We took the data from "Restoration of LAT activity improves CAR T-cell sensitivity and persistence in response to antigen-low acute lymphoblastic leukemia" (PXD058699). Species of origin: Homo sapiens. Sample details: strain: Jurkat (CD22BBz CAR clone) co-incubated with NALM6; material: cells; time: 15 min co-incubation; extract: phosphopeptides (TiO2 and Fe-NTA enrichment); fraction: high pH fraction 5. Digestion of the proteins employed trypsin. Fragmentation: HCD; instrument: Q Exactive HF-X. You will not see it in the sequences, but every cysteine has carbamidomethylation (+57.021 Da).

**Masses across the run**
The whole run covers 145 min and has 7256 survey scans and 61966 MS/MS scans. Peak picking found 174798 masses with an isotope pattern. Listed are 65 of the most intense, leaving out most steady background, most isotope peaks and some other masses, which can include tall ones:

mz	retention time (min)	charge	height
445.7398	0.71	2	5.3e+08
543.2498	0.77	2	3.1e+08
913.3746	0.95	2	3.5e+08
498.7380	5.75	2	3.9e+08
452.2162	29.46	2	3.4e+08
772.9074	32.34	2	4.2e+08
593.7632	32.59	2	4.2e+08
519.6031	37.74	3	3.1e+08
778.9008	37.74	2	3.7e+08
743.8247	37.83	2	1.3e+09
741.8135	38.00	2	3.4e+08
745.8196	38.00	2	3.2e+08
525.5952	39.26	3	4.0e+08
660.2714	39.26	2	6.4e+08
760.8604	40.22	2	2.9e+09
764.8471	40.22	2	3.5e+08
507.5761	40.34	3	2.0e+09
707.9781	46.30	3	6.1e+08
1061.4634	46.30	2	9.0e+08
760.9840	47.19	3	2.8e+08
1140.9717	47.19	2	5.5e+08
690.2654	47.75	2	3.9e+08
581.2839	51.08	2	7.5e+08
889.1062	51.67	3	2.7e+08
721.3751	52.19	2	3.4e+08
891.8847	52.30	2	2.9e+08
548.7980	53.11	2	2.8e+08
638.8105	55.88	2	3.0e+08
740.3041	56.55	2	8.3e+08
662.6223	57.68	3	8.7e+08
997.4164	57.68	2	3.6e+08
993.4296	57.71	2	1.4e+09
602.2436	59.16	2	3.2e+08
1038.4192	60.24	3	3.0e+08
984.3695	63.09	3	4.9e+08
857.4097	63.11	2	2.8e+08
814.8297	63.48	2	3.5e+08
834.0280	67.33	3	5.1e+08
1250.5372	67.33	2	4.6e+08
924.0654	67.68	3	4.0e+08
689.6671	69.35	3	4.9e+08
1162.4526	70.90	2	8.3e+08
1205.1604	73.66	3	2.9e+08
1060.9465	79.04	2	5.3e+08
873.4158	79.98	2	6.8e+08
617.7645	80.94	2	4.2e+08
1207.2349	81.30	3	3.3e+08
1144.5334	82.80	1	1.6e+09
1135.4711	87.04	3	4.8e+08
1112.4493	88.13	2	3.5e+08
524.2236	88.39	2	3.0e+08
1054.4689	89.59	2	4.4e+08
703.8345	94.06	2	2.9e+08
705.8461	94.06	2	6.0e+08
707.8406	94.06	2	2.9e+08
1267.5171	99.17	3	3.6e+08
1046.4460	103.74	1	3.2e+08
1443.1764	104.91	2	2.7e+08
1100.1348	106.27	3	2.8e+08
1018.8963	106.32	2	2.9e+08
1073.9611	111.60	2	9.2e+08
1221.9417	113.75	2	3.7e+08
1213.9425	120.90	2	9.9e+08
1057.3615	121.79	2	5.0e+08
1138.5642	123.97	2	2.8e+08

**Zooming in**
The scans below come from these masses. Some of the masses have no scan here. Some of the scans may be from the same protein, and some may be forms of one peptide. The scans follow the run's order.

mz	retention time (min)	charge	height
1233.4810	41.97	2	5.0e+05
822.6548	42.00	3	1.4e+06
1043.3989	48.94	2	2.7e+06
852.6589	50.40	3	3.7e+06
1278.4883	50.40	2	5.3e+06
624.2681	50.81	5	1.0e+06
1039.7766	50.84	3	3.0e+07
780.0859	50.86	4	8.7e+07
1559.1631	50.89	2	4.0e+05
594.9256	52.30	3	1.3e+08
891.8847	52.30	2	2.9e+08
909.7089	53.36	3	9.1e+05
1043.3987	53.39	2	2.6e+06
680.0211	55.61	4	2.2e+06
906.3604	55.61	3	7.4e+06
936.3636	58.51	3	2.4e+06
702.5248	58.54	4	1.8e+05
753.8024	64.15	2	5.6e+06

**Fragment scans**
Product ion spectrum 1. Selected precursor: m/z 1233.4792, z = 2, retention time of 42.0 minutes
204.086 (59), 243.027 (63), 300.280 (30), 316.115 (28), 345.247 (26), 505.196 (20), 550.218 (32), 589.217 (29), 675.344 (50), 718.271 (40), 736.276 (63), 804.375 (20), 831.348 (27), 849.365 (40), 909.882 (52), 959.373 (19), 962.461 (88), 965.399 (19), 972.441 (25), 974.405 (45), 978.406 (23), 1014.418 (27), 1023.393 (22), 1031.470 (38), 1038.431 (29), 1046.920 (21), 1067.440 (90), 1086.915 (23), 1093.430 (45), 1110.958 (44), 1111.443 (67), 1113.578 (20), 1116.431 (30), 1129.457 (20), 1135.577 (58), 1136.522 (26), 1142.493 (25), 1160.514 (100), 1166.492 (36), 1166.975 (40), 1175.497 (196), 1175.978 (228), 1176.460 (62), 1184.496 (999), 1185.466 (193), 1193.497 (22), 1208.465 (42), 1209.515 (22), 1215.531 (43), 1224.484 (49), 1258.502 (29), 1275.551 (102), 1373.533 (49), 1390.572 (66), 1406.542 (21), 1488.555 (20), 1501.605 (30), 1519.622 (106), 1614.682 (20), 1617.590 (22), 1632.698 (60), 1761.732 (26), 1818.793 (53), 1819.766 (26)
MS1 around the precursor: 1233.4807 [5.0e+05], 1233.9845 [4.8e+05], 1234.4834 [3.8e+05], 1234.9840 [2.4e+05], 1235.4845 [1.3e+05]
Potential peptides: {"FSGEEGEIEDDES[Phospho]GTENREEK": "almost certain, 98%"}
Peak assignments: y5+ at 675.344 | y6+ at 804.375 | y8+ at 962.461 | y9+ at 1129.457 | y10+ at 1258.502 | y11+ at 1373.533 | y12+ at 1488.555 | y13+ at 1617.590 | y17++ at 1023.393 | y19++ at 1116.431 | b5+ at 550.218 | b7+ at 736.276 | b8+ at 849.365 | b9+ at 978.406 | b10+ at 1093.430 | b11+ at 1208.465 | y9-H3PO4+ at 1031.470 | y9-H2O+ at 1111.443 | y10-H3PO4+ at 1160.514 | y11-H3PO4+ at 1275.551 | y12-H3PO4+ at 1390.572 | y13-H3PO4+ at 1519.622 | y14-H3PO4+ at 1632.698 | y15-H3PO4+ at 1761.732 | y16-H3PO4+ at 1818.793 | y16-H3PO4++ at 909.882 | y17-H3PO4++ at 974.405 | y19-H3PO4++ at 1067.440 | y20-H3PO4++ at 1110.958 | b6-H2O+ at 589.217 | b7-H2O+ at 718.271 | b8-H2O+ at 831.348 | b13-H3PO4+ at 1406.542 | b19-H3PO4++ at 1046.920 | b19-H2O++ at 1086.915 | prec-H3PO4++ at 1184.496 | prec-H2O++ at 1224.484 | int(GEE) at 316.115

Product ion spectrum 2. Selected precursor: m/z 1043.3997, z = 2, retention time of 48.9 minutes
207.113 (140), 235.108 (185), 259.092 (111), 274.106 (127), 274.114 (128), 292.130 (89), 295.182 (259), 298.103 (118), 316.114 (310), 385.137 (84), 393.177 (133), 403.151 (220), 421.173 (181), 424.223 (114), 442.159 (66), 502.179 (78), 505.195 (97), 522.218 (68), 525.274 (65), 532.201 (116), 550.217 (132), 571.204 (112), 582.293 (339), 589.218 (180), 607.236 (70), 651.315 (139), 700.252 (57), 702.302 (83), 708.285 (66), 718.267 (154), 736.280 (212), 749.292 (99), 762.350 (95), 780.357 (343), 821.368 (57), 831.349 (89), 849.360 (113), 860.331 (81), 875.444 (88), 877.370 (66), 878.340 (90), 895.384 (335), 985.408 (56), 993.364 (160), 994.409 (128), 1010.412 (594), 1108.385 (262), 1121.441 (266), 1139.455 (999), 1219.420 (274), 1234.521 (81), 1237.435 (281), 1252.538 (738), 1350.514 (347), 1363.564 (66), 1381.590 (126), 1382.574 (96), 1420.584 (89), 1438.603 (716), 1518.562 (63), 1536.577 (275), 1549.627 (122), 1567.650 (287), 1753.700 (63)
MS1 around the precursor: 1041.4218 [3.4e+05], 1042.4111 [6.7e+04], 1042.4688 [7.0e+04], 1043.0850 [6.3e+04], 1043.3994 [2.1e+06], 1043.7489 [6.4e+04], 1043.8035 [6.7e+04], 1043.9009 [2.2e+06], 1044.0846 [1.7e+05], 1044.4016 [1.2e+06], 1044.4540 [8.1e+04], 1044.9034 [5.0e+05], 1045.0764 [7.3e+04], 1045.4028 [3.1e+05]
Against scan 1, this peptide measures about 380.16 Da lighter. Shared peaks include that scan's b5+, b7+ and b8+. Moved by the same mass: that scan's y5+ to 295.182 (y2+ here), y6+ to 424.223 (y3+ here), y8+ to 582.293 (y5+ here), y9+ to 749.292 (y6+ here), y10+ to 878.340 (y7+ here).
Potential peptides: {"FSGEEGEIEDDES[Phospho]GTENR[Label:13C(6)]": "almost certain, 99%"}
Peak assignments: y2+ at 295.182 | y3+ at 424.223 | y4+ at 525.274 | y5+ at 582.293 | y6+ at 749.292 | y7+ at 878.340 | y8+ at 993.364 | y9+ at 1108.385 | y10+ at 1237.435 | y11+ at 1350.514 | y13+ at 1536.577 | b2+ at 235.108 | b3+ at 292.130 | b4+ at 421.173 | b5+ at 550.217 | b6+ at 607.236 | b7+ at 736.280 | b8+ at 849.360 | y6-H3PO4+ at 651.315 | y7-H3PO4+ at 780.357 | y7-H2O+ at 860.331 | y8-H3PO4+ at 895.384 | y9-H3PO4+ at 1010.412 | y10-H3PO4+ at 1139.455 | y10-H2O+ at 1219.420 | y11-H3PO4+ at 1252.538 | y12-H3PO4+ at 1381.590 | y13-H3PO4+ at 1438.603 | y13-H2O+ at 1518.562 | y14-H3PO4+ at 1567.650 | y16-H3PO4+ at 1753.700 | y16-H3PO4++ at 877.370 | b3-H2O+ at 274.114 | b5-H2O+ at 532.201 | b6-H2O+ at 589.218 | b7-H2O+ at 718.267 | b8-H2O+ at 831.349 | a2+ at 207.113 | a4+ at 393.177 | a5+ at 522.218 | a7+ at 708.285 | a8+ at 821.368 | prec-H3PO4++ at 994.409 | int(EE) at 259.092 | int(SGE) at 274.106 | int(GEE-H2O) at 298.103 | int(GEE) at 316.114

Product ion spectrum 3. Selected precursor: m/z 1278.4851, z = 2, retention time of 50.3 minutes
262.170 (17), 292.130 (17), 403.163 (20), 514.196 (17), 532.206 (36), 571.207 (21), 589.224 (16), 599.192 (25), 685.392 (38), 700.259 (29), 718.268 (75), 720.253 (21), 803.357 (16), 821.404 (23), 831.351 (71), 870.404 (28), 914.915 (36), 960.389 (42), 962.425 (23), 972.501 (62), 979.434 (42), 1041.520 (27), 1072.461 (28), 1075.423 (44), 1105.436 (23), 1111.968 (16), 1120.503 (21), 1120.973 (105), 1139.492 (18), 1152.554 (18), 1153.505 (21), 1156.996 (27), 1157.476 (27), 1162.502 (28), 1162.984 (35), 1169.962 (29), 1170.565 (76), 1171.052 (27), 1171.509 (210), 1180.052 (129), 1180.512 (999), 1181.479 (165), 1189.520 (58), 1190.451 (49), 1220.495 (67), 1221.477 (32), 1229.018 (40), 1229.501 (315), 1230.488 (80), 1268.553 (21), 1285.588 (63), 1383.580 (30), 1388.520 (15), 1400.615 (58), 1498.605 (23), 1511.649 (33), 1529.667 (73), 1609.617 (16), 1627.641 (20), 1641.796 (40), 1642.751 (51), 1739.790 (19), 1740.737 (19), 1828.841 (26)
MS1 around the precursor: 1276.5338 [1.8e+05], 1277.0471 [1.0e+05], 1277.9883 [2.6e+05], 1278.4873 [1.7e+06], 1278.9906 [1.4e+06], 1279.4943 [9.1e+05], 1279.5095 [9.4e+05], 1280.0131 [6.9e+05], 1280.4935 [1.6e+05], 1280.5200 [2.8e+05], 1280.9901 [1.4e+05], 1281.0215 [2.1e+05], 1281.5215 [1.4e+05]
Potential peptides: {"FS[Phospho]GEEGEIEDDES[Phospho]GTENR[Label:13C(6)]EEK[Label:2H(4)]": "highly likely, 95%"}
Peak assignments: y5+ at 685.392 | y8+ at 972.501 | y9+ at 1139.492 | y10+ at 1268.553 | y11+ at 1383.580 | y12+ at 1498.605 | y13+ at 1627.641 | y14+ at 1740.737 | y2-H2O+ at 262.170 | y9-H3PO4+ at 1041.520 | y10-H3PO4+ at 1170.565 | y11-H3PO4+ at 1285.588 | y12-H3PO4+ at 1400.615 | y13-H3PO4+ at 1529.667 | y13-H2O+ at 1609.617 | y14-H3PO4+ at 1642.751 | y16-H3PO4+ at 1828.841 | y16-H3PO4++ at 914.915 | y17-H3PO4++ at 979.434 | y19-H3PO4++ at 1072.461 | b4-H3PO4+ at 403.163 | b5-H3PO4+ at 532.206 | b6-H3PO4+ at 589.224 | b7-H3PO4+ at 718.268 | b8-H3PO4+ at 831.351 | b9-H3PO4+ at 960.389 | b10-H3PO4+ at 1075.423 | b11-H3PO4+ at 1190.451 | prec-H3PO4++ at 1229.501

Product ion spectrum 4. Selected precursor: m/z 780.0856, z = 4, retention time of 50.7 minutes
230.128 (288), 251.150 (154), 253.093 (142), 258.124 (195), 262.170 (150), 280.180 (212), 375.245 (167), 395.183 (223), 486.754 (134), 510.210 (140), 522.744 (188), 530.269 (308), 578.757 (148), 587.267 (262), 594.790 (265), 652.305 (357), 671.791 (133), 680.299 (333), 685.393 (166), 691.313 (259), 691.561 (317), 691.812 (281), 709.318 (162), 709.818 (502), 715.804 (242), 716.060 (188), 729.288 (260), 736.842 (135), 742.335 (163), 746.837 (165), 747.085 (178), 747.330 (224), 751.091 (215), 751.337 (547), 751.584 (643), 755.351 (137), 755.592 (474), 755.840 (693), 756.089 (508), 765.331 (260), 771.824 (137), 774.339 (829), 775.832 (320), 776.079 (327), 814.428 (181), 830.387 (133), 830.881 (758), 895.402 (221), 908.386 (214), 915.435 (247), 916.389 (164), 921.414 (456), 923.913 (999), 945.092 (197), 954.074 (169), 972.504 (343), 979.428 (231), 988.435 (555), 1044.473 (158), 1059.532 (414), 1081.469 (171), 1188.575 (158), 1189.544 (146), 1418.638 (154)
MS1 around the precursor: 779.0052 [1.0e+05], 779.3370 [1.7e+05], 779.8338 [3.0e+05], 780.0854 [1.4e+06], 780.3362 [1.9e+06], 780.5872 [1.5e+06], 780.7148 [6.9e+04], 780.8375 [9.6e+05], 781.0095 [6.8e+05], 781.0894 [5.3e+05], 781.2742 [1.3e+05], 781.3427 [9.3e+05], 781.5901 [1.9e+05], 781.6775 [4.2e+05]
Potential peptides: {"WAHDK[Label:2H(4)]FS[Phospho]GEEGEIEDDESGTENR[Label:13C(6)]EEK[Label:2H(4)]": "almost certain, 99%"}
Peak assignments: y2+ at 280.180 | y5+ at 685.393 | y6+ at 814.428 | y8+ at 972.504 | y8++ at 486.754 | y9+ at 1059.532 | y9++ at 530.269 | y10+ at 1188.575 | y10++ at 594.790 | y11++ at 652.305 | y12+ at 1418.638 | y12++ at 709.818 | y13++ at 774.339 | y14++ at 830.881 | y15++ at 895.402 | y16++ at 923.913 | y17++ at 988.435 | y19++ at 1081.469 | y23+++ at 908.386 | y24+++ at 954.074 | y24++++ at 715.804 | b2+ at 258.124 | b3+ at 395.183 | b4+ at 510.210 | b12++ at 729.288 | y2-H2O+ at 262.170 | y13-H2O++ at 765.331 | y17-H2O++ at 979.428 | b8-H3PO4+ at 915.435 | b9-H3PO4++ at 522.744 | b10-H3PO4++ at 587.267 | b12-H3PO4++ at 680.299 | b13-H3PO4++ at 736.842 | b16-H3PO4++ at 916.389 | a2+ at 230.128 | prec-H3PO4++++ at 755.592 | prec-NH3++++ at 775.832 | int(HD) at 253.093 | y24++++ isotope at 716.060 | prec-H3PO4++++ isotope at 755.840 | prec-H3PO4++++ 2nd isotope at 756.089 | prec-NH3++++ isotope at 776.079

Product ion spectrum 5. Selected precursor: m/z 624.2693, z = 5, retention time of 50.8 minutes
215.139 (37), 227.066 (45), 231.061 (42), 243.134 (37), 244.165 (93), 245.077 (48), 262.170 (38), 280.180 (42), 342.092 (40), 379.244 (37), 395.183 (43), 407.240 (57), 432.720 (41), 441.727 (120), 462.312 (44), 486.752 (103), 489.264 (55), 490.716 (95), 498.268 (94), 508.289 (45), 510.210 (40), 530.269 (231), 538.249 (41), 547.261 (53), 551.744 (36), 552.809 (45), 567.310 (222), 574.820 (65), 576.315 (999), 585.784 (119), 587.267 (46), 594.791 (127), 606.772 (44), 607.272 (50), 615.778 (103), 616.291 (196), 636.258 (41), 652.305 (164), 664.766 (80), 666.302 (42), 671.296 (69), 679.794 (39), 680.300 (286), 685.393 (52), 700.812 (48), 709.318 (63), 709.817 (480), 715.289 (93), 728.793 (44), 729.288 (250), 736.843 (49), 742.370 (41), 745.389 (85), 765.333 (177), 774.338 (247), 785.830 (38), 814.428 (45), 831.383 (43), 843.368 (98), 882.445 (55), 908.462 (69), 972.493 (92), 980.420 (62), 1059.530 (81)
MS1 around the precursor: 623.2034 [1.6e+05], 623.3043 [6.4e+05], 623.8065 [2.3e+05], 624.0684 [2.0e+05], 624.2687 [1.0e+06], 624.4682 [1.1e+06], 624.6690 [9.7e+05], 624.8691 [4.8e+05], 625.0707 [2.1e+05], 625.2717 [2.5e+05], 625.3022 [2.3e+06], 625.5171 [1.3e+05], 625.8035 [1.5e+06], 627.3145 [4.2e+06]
The same neutral mass as scan 4, in a different charge state and at about the same time. Shared peaks include that scan's y8+, y8++, y9+, y9++, y10++, y11++, y12++ and y13++.
Potential peptides: {"WAHDK[Label:2H(4)]FS[Phospho]GEEGEIEDDESGTENR[Label:13C(6)]EEK[Label:2H(4)]": "almost certain, 99%"}
Peak assignments: y2+ at 280.180 | y5+ at 685.393 | y6+ at 814.428 | y8+ at 972.493 | y8++ at 486.752 | y9+ at 1059.530 | y9++ at 530.269 | y10++ at 594.791 | y11++ at 652.305 | y12++ at 709.817 | y13++ at 774.338 | b3+ at 395.183 | b4+ at 510.210 | b10++ at 636.258 | b11++ at 664.766 | b12++ at 729.288 | b13++ at 785.830 | y2-H2O+ at 262.170 | y10-H2O++ at 585.784 | y12-H2O++ at 700.812 | y13-H2O++ at 765.333 | b10-H3PO4++ at 587.267 | b11-H3PO4++ at 615.778 | b12-H3PO4++ at 680.300 | b13-H3PO4++ at 736.843 | int(EI-CO) at 215.139 | int(ED-H2O) at 227.066 | int(DD) at 231.061 | int(EI) at 243.134 | int(ED) at 245.077

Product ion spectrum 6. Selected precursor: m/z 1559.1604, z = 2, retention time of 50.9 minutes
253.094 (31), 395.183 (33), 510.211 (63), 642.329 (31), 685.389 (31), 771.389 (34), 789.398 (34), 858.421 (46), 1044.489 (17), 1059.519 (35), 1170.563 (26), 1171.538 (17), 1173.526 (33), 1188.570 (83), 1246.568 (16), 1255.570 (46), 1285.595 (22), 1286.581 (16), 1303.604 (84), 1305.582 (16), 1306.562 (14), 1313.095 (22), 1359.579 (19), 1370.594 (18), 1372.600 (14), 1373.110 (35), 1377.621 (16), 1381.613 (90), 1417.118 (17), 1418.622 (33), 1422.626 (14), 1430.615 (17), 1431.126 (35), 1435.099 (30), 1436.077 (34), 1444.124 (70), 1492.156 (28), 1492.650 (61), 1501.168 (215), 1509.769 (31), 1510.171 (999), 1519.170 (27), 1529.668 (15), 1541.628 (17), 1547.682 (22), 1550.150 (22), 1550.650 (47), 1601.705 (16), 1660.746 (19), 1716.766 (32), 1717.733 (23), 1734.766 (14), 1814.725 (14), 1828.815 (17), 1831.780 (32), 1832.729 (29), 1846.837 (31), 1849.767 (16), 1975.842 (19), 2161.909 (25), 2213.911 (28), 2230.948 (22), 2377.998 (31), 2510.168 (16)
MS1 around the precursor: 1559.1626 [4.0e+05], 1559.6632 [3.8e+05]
The same neutral mass as scan 5, in a different charge state and at about the same time. Shared peaks include scan 5's b3+, b4+, y5+ and y9+.
Potential peptides: {"WAHDK[Label:2H(4)]FS[Phospho]GEEGEIEDDESGTENR[Label:13C(6)]EEK[Label:2H(4)]": "almost certain, 99%"}
Peak assignments: y5+ at 685.389 | y9+ at 1059.519 | y10+ at 1188.570 | y11+ at 1303.604 | y12+ at 1418.622 | y13+ at 1547.682 | y14+ at 1660.746 | y16+ at 1846.837 | y17+ at 1975.842 | y19+ at 2161.909 | y24++ at 1430.615 | b3+ at 395.183 | b4+ at 510.211 | b5+ at 642.329 | b6+ at 789.398 | b15+ at 1814.725 | y10-H2O+ at 1170.563 | y10-NH3+ at 1171.538 | y11-H2O+ at 1285.595 | y11-NH3+ at 1286.581 | y13-H2O+ at 1529.668 | y16-H2O+ at 1828.815 | y20-H3PO4+ at 2230.948 | y21-H3PO4+ at 2377.998 | y22-H3PO4+ at 2510.168 | y22-H3PO4++ at 1255.570 | y23-H3PO4++ at 1313.095 | y24-H3PO4++ at 1381.613 | y25-H3PO4++ at 1417.118 | b6-H2O+ at 771.389 | b7-H3PO4+ at 858.421 | b9-H3PO4+ at 1044.489 | b10-H3PO4+ at 1173.526 | b12-H3PO4+ at 1359.579 | b14-H3PO4+ at 1601.705 | b15-H3PO4+ at 1716.766 | b16-H3PO4+ at 1831.780 | b24-H3PO4++ at 1370.594 | b25-H3PO4++ at 1435.099 | prec-H3PO4++ at 1510.171 | prec-H2O++ at 1550.150 | prec-NH3++ at 1550.650 | int(HD) at 253.094 | y24++ isotope at 1431.126

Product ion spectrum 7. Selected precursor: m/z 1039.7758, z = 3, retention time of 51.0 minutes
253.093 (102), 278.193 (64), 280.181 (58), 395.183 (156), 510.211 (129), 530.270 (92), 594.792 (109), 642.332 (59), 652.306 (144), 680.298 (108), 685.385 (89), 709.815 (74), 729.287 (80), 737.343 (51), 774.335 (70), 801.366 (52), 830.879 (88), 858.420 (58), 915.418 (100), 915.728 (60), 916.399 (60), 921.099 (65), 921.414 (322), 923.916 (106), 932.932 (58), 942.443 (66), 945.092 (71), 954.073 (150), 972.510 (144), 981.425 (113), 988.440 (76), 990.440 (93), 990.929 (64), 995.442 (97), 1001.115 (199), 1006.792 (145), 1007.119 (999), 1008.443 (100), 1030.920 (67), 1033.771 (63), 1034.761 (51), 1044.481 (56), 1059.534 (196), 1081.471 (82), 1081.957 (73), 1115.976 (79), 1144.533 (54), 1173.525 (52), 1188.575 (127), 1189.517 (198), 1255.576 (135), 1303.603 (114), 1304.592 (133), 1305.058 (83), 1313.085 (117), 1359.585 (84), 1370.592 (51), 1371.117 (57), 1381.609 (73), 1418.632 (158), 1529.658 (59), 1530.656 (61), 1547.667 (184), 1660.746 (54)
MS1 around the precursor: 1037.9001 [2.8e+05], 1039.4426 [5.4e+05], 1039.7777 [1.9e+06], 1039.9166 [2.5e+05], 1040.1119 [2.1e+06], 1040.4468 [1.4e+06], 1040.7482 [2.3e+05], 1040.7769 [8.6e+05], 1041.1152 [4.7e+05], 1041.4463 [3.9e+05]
The same neutral mass as scan 6, in a different charge state and at about the same time. The peaks in common include that scan's b5+, y5+, y9+, y10+, y11+, y12+, y13+ and y14+.
Potential peptides: {"WAHDK[Label:2H(4)]FS[Phospho]GEEGEIEDDESGTENR[Label:13C(6)]EEK[Label:2H(4)]": "almost certain, 98%"}
Peak assignments: y2+ at 280.181 | y5+ at 685.385 | y8+ at 972.510 | y9+ at 1059.534 | y9++ at 530.270 | y10+ at 1188.575 | y10++ at 594.792 | y11+ at 1303.603 | y11++ at 652.306 | y12+ at 1418.632 | y12++ at 709.815 | y13+ at 1547.667 | y13++ at 774.335 | y14+ at 1660.746 | y14++ at 830.879 | y16++ at 923.916 | y17++ at 988.440 | y19++ at 1081.471 | y24+++ at 954.073 | b3+ at 395.183 | b4+ at 510.211 | b5+ at 642.332 | b12++ at 729.287 | y13-H2O+ at 1529.658 | y13-NH3+ at 1530.656 | y20-H3PO4++ at 1115.976 | y21-H3PO4++ at 1189.517 | y22-H3PO4++ at 1255.576 | y23-H3PO4++ at 1313.085 | y24-H3PO4++ at 1381.609 | b7-H3PO4+ at 858.420 | b9-H3PO4+ at 1044.481 | b10-H3PO4+ at 1173.525 | b12-H3PO4+ at 1359.585 | b12-H3PO4++ at 680.298 | b14-H3PO4++ at 801.366 | b16-H3PO4++ at 916.399 | b24-H3PO4++ at 1370.592 | prec-H3PO4+++ at 1007.119 | prec-H2O+++ at 1033.771 | int(HD) at 253.093

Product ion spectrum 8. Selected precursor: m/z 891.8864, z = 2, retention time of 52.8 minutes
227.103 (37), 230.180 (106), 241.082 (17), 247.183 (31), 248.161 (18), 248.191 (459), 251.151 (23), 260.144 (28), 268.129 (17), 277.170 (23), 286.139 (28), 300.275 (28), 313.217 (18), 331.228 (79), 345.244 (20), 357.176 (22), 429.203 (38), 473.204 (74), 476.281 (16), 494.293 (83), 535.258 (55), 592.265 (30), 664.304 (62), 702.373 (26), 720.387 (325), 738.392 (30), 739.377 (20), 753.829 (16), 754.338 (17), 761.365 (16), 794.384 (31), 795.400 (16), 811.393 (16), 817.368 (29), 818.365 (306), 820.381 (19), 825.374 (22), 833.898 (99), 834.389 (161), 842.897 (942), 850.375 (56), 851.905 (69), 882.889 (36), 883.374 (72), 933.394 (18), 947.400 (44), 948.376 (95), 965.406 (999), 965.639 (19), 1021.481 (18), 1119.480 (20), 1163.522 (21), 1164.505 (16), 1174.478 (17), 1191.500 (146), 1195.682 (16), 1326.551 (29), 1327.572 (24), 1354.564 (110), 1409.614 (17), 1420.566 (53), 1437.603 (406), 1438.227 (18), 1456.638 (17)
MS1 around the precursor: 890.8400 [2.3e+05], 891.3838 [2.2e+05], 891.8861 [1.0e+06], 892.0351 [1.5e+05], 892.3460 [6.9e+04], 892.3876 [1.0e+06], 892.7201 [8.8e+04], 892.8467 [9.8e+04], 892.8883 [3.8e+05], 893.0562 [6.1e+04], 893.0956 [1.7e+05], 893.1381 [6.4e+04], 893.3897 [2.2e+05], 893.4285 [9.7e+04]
Potential peptides: {"NR[Label:13C(6)]EEEWDPEYT[Phospho]PK[Label:2H(4)]": "almost certain, 99%"}
Peak assignments: y2+ at 248.191 | y3+ at 429.203 | y4+ at 592.265 | y6+ at 818.365 | y7+ at 933.394 | y8+ at 1119.480 | b2+ at 277.170 | b4+ at 535.258 | b5+ at 664.304 | b6+ at 850.375 | b7+ at 965.406 | b9+ at 1191.500 | b10+ at 1354.564 | y2-H2O+ at 230.180 | y3-H3PO4+ at 331.228 | y4-H3PO4+ at 494.293 | y6-H3PO4+ at 720.387 | y8-H3PO4+ at 1021.481 | b2-NH3+ at 260.144 | b7-H2O+ at 947.400 | b7-NH3+ at 948.376 | b9-NH3+ at 1174.478 | b11-H3PO4+ at 1437.603 | prec-H3PO4++ at 842.897 | prec-H2O++ at 882.889 | prec-NH3++ at 883.374 | int(PE) at 227.103

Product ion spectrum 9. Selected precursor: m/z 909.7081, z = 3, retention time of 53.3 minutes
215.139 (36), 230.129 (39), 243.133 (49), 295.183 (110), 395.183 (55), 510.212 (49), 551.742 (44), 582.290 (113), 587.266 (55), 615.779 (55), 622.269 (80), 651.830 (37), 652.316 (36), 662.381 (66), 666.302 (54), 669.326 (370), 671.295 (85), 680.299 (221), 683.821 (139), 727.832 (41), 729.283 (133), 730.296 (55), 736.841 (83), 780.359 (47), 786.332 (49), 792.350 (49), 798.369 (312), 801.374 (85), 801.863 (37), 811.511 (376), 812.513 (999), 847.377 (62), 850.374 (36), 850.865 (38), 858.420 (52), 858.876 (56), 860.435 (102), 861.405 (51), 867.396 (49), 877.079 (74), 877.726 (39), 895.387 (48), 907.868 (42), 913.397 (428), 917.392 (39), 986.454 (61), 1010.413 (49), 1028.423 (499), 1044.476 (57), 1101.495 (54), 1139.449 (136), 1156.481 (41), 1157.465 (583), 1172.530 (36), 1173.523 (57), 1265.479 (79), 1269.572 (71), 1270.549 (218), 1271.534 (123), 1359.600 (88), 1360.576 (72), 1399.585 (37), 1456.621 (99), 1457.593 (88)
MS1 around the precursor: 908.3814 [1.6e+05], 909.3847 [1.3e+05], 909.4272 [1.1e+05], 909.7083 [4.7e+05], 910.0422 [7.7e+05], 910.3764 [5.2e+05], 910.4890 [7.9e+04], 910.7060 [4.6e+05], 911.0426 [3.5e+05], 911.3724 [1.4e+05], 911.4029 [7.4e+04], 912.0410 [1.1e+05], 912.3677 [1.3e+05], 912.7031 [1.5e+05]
Against scan 7, this peptide measures about 390.20 Da lighter. Recurring here: scan 7's b3+, b4+ and b12++. Shifted by that mass: that scan's y5+ to 295.183 (y2+ here), y9+ to 669.326 (y6+ here), y10+ to 798.369 (y7+ here), y11+ to 913.397 (y8+ here), y12+ to 1028.423 (y9+ here).
Potential peptides: {"WAHDK[Label:2H(4)]FS[Phospho]GEEGEIEDDESGTENR[Label:13C(6)]": "almost certain, 99%"}
Peak assignments: y2+ at 295.183 | y5+ at 582.290 | y6+ at 669.326 | y7+ at 798.369 | y8+ at 913.397 | y9+ at 1028.423 | y10+ at 1157.465 | y11+ at 1270.549 | y12+ at 1399.585 | y13+ at 1456.621 | b3+ at 395.183 | b4+ at 510.212 | b12++ at 729.283 | b15++ at 907.868 | y7-H2O+ at 780.359 | y8-H2O+ at 895.387 | y9-H2O+ at 1010.413 | y10-H2O+ at 1139.449 | b7-H3PO4+ at 858.420 | b9-H3PO4+ at 1044.476 | b10-H3PO4+ at 1173.523 | b10-H3PO4++ at 587.266 | b11-H3PO4++ at 615.779 | b12-H3PO4+ at 1359.600 | b12-H3PO4++ at 680.299 | b13-H3PO4++ at 736.841 | b14-H3PO4++ at 801.374 | b15-H3PO4++ at 858.876 | b22-NH3++ at 1265.479 | a2+ at 230.129 | int(EI-CO) at 215.139 | int(EI) at 243.133

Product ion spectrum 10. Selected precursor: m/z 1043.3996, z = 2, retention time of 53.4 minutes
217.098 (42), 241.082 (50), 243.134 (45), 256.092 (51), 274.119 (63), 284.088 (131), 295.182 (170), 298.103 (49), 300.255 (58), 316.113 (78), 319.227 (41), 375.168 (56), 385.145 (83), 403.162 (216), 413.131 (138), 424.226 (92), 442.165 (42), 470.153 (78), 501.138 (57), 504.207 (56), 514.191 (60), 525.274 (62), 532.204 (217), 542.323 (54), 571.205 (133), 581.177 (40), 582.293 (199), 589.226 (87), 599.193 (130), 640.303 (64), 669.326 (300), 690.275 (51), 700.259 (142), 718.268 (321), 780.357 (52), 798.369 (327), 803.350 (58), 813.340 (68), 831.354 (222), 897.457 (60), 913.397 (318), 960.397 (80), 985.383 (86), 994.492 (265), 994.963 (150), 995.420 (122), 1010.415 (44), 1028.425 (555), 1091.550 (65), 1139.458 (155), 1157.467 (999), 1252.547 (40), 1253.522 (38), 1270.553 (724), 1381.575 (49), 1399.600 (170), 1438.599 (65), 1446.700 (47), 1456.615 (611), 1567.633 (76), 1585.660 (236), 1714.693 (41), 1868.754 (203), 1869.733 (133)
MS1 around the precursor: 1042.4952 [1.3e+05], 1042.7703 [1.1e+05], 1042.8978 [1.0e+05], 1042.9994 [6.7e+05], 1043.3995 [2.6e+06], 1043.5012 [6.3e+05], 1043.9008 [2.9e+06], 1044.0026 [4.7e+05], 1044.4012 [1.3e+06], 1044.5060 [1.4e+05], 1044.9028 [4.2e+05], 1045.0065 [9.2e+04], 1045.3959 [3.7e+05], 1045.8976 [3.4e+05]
The same precursor as scan 2, but 4 min later. A modification may sit on another residue here, which would move the fragments between the two sites. Shared peaks include that scan's y2+, y3+, y4+ and y5+.
Potential peptides: {"FS[Phospho]GEEGEIEDDESGTENR[Label:13C(6)]": "almost certain, 99%"}
Peak assignments: y2+ at 295.182 | y3+ at 424.226 | y4+ at 525.274 | y5+ at 582.293 | y6+ at 669.326 | y7+ at 798.369 | y8+ at 913.397 | y9+ at 1028.425 | y10+ at 1157.467 | y11+ at 1270.553 | y12+ at 1399.600 | y13+ at 1456.615 | y14+ at 1585.660 | y15+ at 1714.693 | b4+ at 501.138 | y7-H2O+ at 780.357 | y9-H2O+ at 1010.415 | y10-H2O+ at 1139.458 | y11-H2O+ at 1252.547 | y11-NH3+ at 1253.522 | y12-H2O+ at 1381.575 | y13-H2O+ at 1438.599 | y14-H2O+ at 1567.633 | b2-H3PO4+ at 217.098 | b3-H3PO4+ at 274.119 | b4-H3PO4+ at 403.162 | b5-H3PO4+ at 532.204 | b6-H3PO4+ at 589.226 | b7-H3PO4+ at 718.268 | b8-H3PO4+ at 831.354 | b9-H3PO4+ at 960.397 | int(EI) at 243.134 | int(GEE-H2O) at 298.103 | int(GEE) at 316.113

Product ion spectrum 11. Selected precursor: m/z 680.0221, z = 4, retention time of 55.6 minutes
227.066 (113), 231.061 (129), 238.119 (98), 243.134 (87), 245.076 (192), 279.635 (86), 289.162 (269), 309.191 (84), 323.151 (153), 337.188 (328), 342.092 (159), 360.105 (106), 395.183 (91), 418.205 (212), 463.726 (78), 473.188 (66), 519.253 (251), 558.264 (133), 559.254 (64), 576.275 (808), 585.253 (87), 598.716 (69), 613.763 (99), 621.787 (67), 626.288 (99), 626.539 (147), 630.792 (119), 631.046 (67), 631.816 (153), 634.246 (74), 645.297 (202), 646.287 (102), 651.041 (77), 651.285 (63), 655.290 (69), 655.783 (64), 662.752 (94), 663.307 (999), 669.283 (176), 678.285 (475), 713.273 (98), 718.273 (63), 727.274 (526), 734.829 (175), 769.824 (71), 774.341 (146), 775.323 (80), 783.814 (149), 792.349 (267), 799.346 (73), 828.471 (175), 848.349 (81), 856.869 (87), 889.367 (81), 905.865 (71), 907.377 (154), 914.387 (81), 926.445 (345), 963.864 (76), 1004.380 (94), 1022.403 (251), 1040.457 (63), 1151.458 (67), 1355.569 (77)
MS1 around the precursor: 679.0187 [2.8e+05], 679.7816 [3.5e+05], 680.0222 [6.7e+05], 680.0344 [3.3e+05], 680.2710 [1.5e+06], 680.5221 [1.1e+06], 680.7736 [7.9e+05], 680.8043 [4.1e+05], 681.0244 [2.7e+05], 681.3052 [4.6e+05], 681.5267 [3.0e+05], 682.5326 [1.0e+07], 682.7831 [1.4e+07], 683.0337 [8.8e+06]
Potential peptides: {"WAHDKFS[Phospho]GEEGEIEDDESGTENR": "almost certain, 99%"}
Peak assignments: y2+ at 289.162 | y3+ at 418.205 | y4+ at 519.253 | y5+ at 576.275 | y6+ at 663.307 | y7+ at 792.349 | y8+ at 907.377 | y9+ at 1022.403 | b3+ at 395.183 | b10++ at 634.246 | b11++ at 662.752 | b12++ at 727.274 | b13++ at 783.814 | y5-H2O+ at 558.264 | y5-H2O++ at 279.635 | y6-H2O+ at 645.297 | y6-H2O++ at 323.151 | y7-H2O+ at 774.341 | y7-NH3+ at 775.323 | y8-H2O+ at 889.367 | b9-H3PO4+ at 1040.457 | b10-H3PO4++ at 585.253 | b11-H3PO4++ at 613.763 | b12-H3PO4+ at 1355.569 | b12-H3PO4++ at 678.285 | b12-H2O++ at 718.273 | b13-H3PO4++ at 734.829 | b14-H3PO4++ at 799.346 | b15-H3PO4++ at 856.869 | int(ED-H2O) at 227.066 | int(DD) at 231.061 | int(EI) at 243.134 | int(ED) at 245.076 | int(EDD-H2O) at 342.092 | int(EDD) at 360.105 | int(IEDD) at 473.188

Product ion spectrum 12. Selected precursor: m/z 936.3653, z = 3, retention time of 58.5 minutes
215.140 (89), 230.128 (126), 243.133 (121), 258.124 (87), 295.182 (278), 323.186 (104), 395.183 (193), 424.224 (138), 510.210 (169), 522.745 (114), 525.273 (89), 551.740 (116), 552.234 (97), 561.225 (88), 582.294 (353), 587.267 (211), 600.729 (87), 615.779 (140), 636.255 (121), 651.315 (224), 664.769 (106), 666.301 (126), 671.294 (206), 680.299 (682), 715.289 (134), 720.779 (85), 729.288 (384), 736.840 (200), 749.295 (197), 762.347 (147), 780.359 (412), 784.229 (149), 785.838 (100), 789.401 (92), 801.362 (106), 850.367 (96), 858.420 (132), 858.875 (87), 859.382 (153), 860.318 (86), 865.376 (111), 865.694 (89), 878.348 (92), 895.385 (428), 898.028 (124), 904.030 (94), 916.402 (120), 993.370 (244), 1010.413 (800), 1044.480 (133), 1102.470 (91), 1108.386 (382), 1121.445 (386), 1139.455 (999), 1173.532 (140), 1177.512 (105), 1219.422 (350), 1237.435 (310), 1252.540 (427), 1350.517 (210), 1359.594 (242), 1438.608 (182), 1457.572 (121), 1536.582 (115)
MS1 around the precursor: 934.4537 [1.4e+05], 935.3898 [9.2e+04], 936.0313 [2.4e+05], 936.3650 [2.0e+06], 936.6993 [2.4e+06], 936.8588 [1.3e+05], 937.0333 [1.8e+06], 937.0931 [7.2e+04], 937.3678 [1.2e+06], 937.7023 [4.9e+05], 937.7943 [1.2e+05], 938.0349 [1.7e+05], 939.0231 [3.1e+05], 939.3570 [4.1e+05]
Compared with scan 9, the neutral mass is about 79.97 Da heavier. Shared peaks include scan 9's b3+, b4+, b12++, y2+ and y5+. Shifted by that mass: that scan's y6+ to 749.295, y8+ to 993.370, y9+ to 1108.386, y10+ to 1237.435, y11+ to 1350.517.
Potential peptides: {"WAHDK[Label:2H(4)]FS[Phospho]GEEGEIEDDES[Phospho]GTENR[Label:13C(6)]": "almost certain, 98%"}
Peak assignments: y2+ at 295.182 | y3+ at 424.224 | y4+ at 525.273 | y5+ at 582.294 | y6+ at 749.295 | y8+ at 993.370 | y9+ at 1108.386 | y10+ at 1237.435 | y11+ at 1350.517 | y13+ at 1536.582 | b2+ at 258.124 | b3+ at 395.183 | b4+ at 510.210 | b6+ at 789.401 | b10++ at 636.255 | b11++ at 664.769 | b12+ at 1457.572 | b12++ at 729.288 | b13++ at 785.838 | y6-H3PO4+ at 651.315 | y7-H3PO4+ at 780.359 | y7-H2O+ at 860.318 | y8-H3PO4+ at 895.385 | y9-H3PO4+ at 1010.413 | y10-H3PO4+ at 1139.455 | y10-H2O+ at 1219.422 | y11-H3PO4+ at 1252.540 | y13-H3PO4+ at 1438.608 | b7-H3PO4+ at 858.420 | b9-H3PO4+ at 1044.480 | b9-H3PO4++ at 522.745 | b10-H3PO4+ at 1173.532 | b10-H3PO4++ at 587.267 | b11-H3PO4++ at 615.779 | b12-H3PO4+ at 1359.594 | b12-H3PO4++ at 680.299 | b12-NH3++ at 720.779 | b13-H3PO4++ at 736.840 | b14-H3PO4++ at 801.362 | b15-H3PO4++ at 858.875 | a2+ at 230.128 | int(EI-CO) at 215.140 | int(EI) at 243.133 | b15-H3PO4++ isotope at 859.382

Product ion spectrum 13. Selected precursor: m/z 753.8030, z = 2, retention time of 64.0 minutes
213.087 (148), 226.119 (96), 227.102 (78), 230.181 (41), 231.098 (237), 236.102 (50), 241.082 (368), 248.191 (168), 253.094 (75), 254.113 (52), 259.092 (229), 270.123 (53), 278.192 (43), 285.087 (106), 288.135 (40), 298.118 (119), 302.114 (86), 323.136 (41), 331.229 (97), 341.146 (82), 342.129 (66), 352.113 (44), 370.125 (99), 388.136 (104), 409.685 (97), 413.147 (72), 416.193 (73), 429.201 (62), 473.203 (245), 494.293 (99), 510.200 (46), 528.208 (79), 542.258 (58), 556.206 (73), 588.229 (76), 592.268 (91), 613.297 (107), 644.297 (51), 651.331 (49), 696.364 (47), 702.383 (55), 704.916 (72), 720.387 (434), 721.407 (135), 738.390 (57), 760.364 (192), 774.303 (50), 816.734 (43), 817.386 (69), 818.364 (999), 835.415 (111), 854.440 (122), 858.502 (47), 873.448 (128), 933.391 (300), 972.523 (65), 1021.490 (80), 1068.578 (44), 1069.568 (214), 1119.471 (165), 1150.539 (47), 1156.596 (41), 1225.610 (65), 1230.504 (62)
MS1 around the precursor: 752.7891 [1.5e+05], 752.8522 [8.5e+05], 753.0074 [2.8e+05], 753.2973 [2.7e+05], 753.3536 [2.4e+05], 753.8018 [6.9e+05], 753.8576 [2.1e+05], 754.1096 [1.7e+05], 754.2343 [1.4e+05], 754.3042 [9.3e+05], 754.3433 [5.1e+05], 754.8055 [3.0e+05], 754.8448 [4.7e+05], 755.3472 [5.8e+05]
Relative to scan 8, the neutral mass is about 276.17 Da lighter. Recurring here: that scan's y2+, y3+, y4+, y6+, y7+ and y8+. Moved by the same mass: that scan's b4+ to 259.092 (b2+ here), b5+ to 388.136 (b3+ here).
Potential peptides: {"EEEWDPEYT[Phospho]PK[Label:2H(4)]": "almost certain, 99%"}
Peak assignments: y2+ at 248.191 | y3+ at 429.201 | y4+ at 592.268 | y6+ at 818.364 | y6++ at 409.685 | y7+ at 933.391 | y8+ at 1119.471 | b2+ at 259.092 | b3+ at 388.136 | y2-H2O+ at 230.181 | y3-H3PO4+ at 331.229 | y4-H3PO4+ at 494.293 | y6-H3PO4+ at 720.387 | y7-H3PO4+ at 835.415 | y8-H3PO4+ at 1021.490 | y9-H3PO4+ at 1150.539 | y9-H2O+ at 1230.504 | b2-H2O+ at 241.082 | b3-H2O+ at 370.125 | b4-H2O+ at 556.206 | a2+ at 231.098 | int(DP) at 213.087 | int(PE) at 227.102 | int(WD) at 302.114 | int(DPE) at 342.129 | int(EWDP) at 528.208

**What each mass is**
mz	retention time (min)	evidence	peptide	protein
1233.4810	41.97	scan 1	FSGEEGEIEDDES[Phospho]GTENREEK	THRAP3
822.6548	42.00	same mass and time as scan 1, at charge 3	FSGEEGEIEDDES[Phospho]GTENREEK	THRAP3
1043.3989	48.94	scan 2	FSGEEGEIEDDES[Phospho]GTENR[Label:13C(6)]	THRAP3
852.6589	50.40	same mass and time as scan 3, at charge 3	FS[Phospho]GEEGEIEDDES[Phospho]GTENR[Label:13C(6)]EEK[Label:2H(4)]	THRAP3
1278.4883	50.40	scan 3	FS[Phospho]GEEGEIEDDES[Phospho]GTENR[Label:13C(6)]EEK[Label:2H(4)]	THRAP3
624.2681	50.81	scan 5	WAHDK[Label:2H(4)]FS[Phospho]GEEGEIEDDESGTENR[Label:13C(6)]EEK[Label:2H(4)]	THRAP3
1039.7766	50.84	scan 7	WAHDK[Label:2H(4)]FS[Phospho]GEEGEIEDDESGTENR[Label:13C(6)]EEK[Label:2H(4)]	THRAP3
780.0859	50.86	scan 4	WAHDK[Label:2H(4)]FS[Phospho]GEEGEIEDDESGTENR[Label:13C(6)]EEK[Label:2H(4)]	THRAP3
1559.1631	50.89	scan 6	WAHDK[Label:2H(4)]FS[Phospho]GEEGEIEDDESGTENR[Label:13C(6)]EEK[Label:2H(4)]	THRAP3
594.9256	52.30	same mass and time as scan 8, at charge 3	NR[Label:13C(6)]EEEWDPEYT[Phospho]PK[Label:2H(4)]	THRAP3
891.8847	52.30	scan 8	NR[Label:13C(6)]EEEWDPEYT[Phospho]PK[Label:2H(4)]	THRAP3
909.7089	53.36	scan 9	WAHDK[Label:2H(4)]FS[Phospho]GEEGEIEDDESGTENR[Label:13C(6)]	THRAP3
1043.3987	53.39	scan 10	FS[Phospho]GEEGEIEDDESGTENR[Label:13C(6)]	THRAP3
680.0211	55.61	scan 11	WAHDKFS[Phospho]GEEGEIEDDESGTENR	THRAP3
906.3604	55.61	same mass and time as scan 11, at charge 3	WAHDKFS[Phospho]GEEGEIEDDESGTENR	THRAP3
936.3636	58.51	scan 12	WAHDK[Label:2H(4)]FS[Phospho]GEEGEIEDDES[Phospho]GTENR[Label:13C(6)]	THRAP3
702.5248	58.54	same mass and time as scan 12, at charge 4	WAHDK[Label:2H(4)]FS[Phospho]GEEGEIEDDES[Phospho]GTENR[Label:13C(6)]	THRAP3
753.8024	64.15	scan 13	EEEWDPEYT[Phospho]PK[Label:2H(4)]	THRAP3 (or a close relative)

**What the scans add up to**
- Scans 1, 2, 3, 4, 5, 6, 7, 8, 9, 10, 11, 12 and 13: 6 peptides of Thyroid hormone receptor-associated protein 3 (THRAP3, Q9Y2W1). These scans cover residues 864-876 and 922-947 of its 955 residues. 1 of the peptides could also come from a close relative.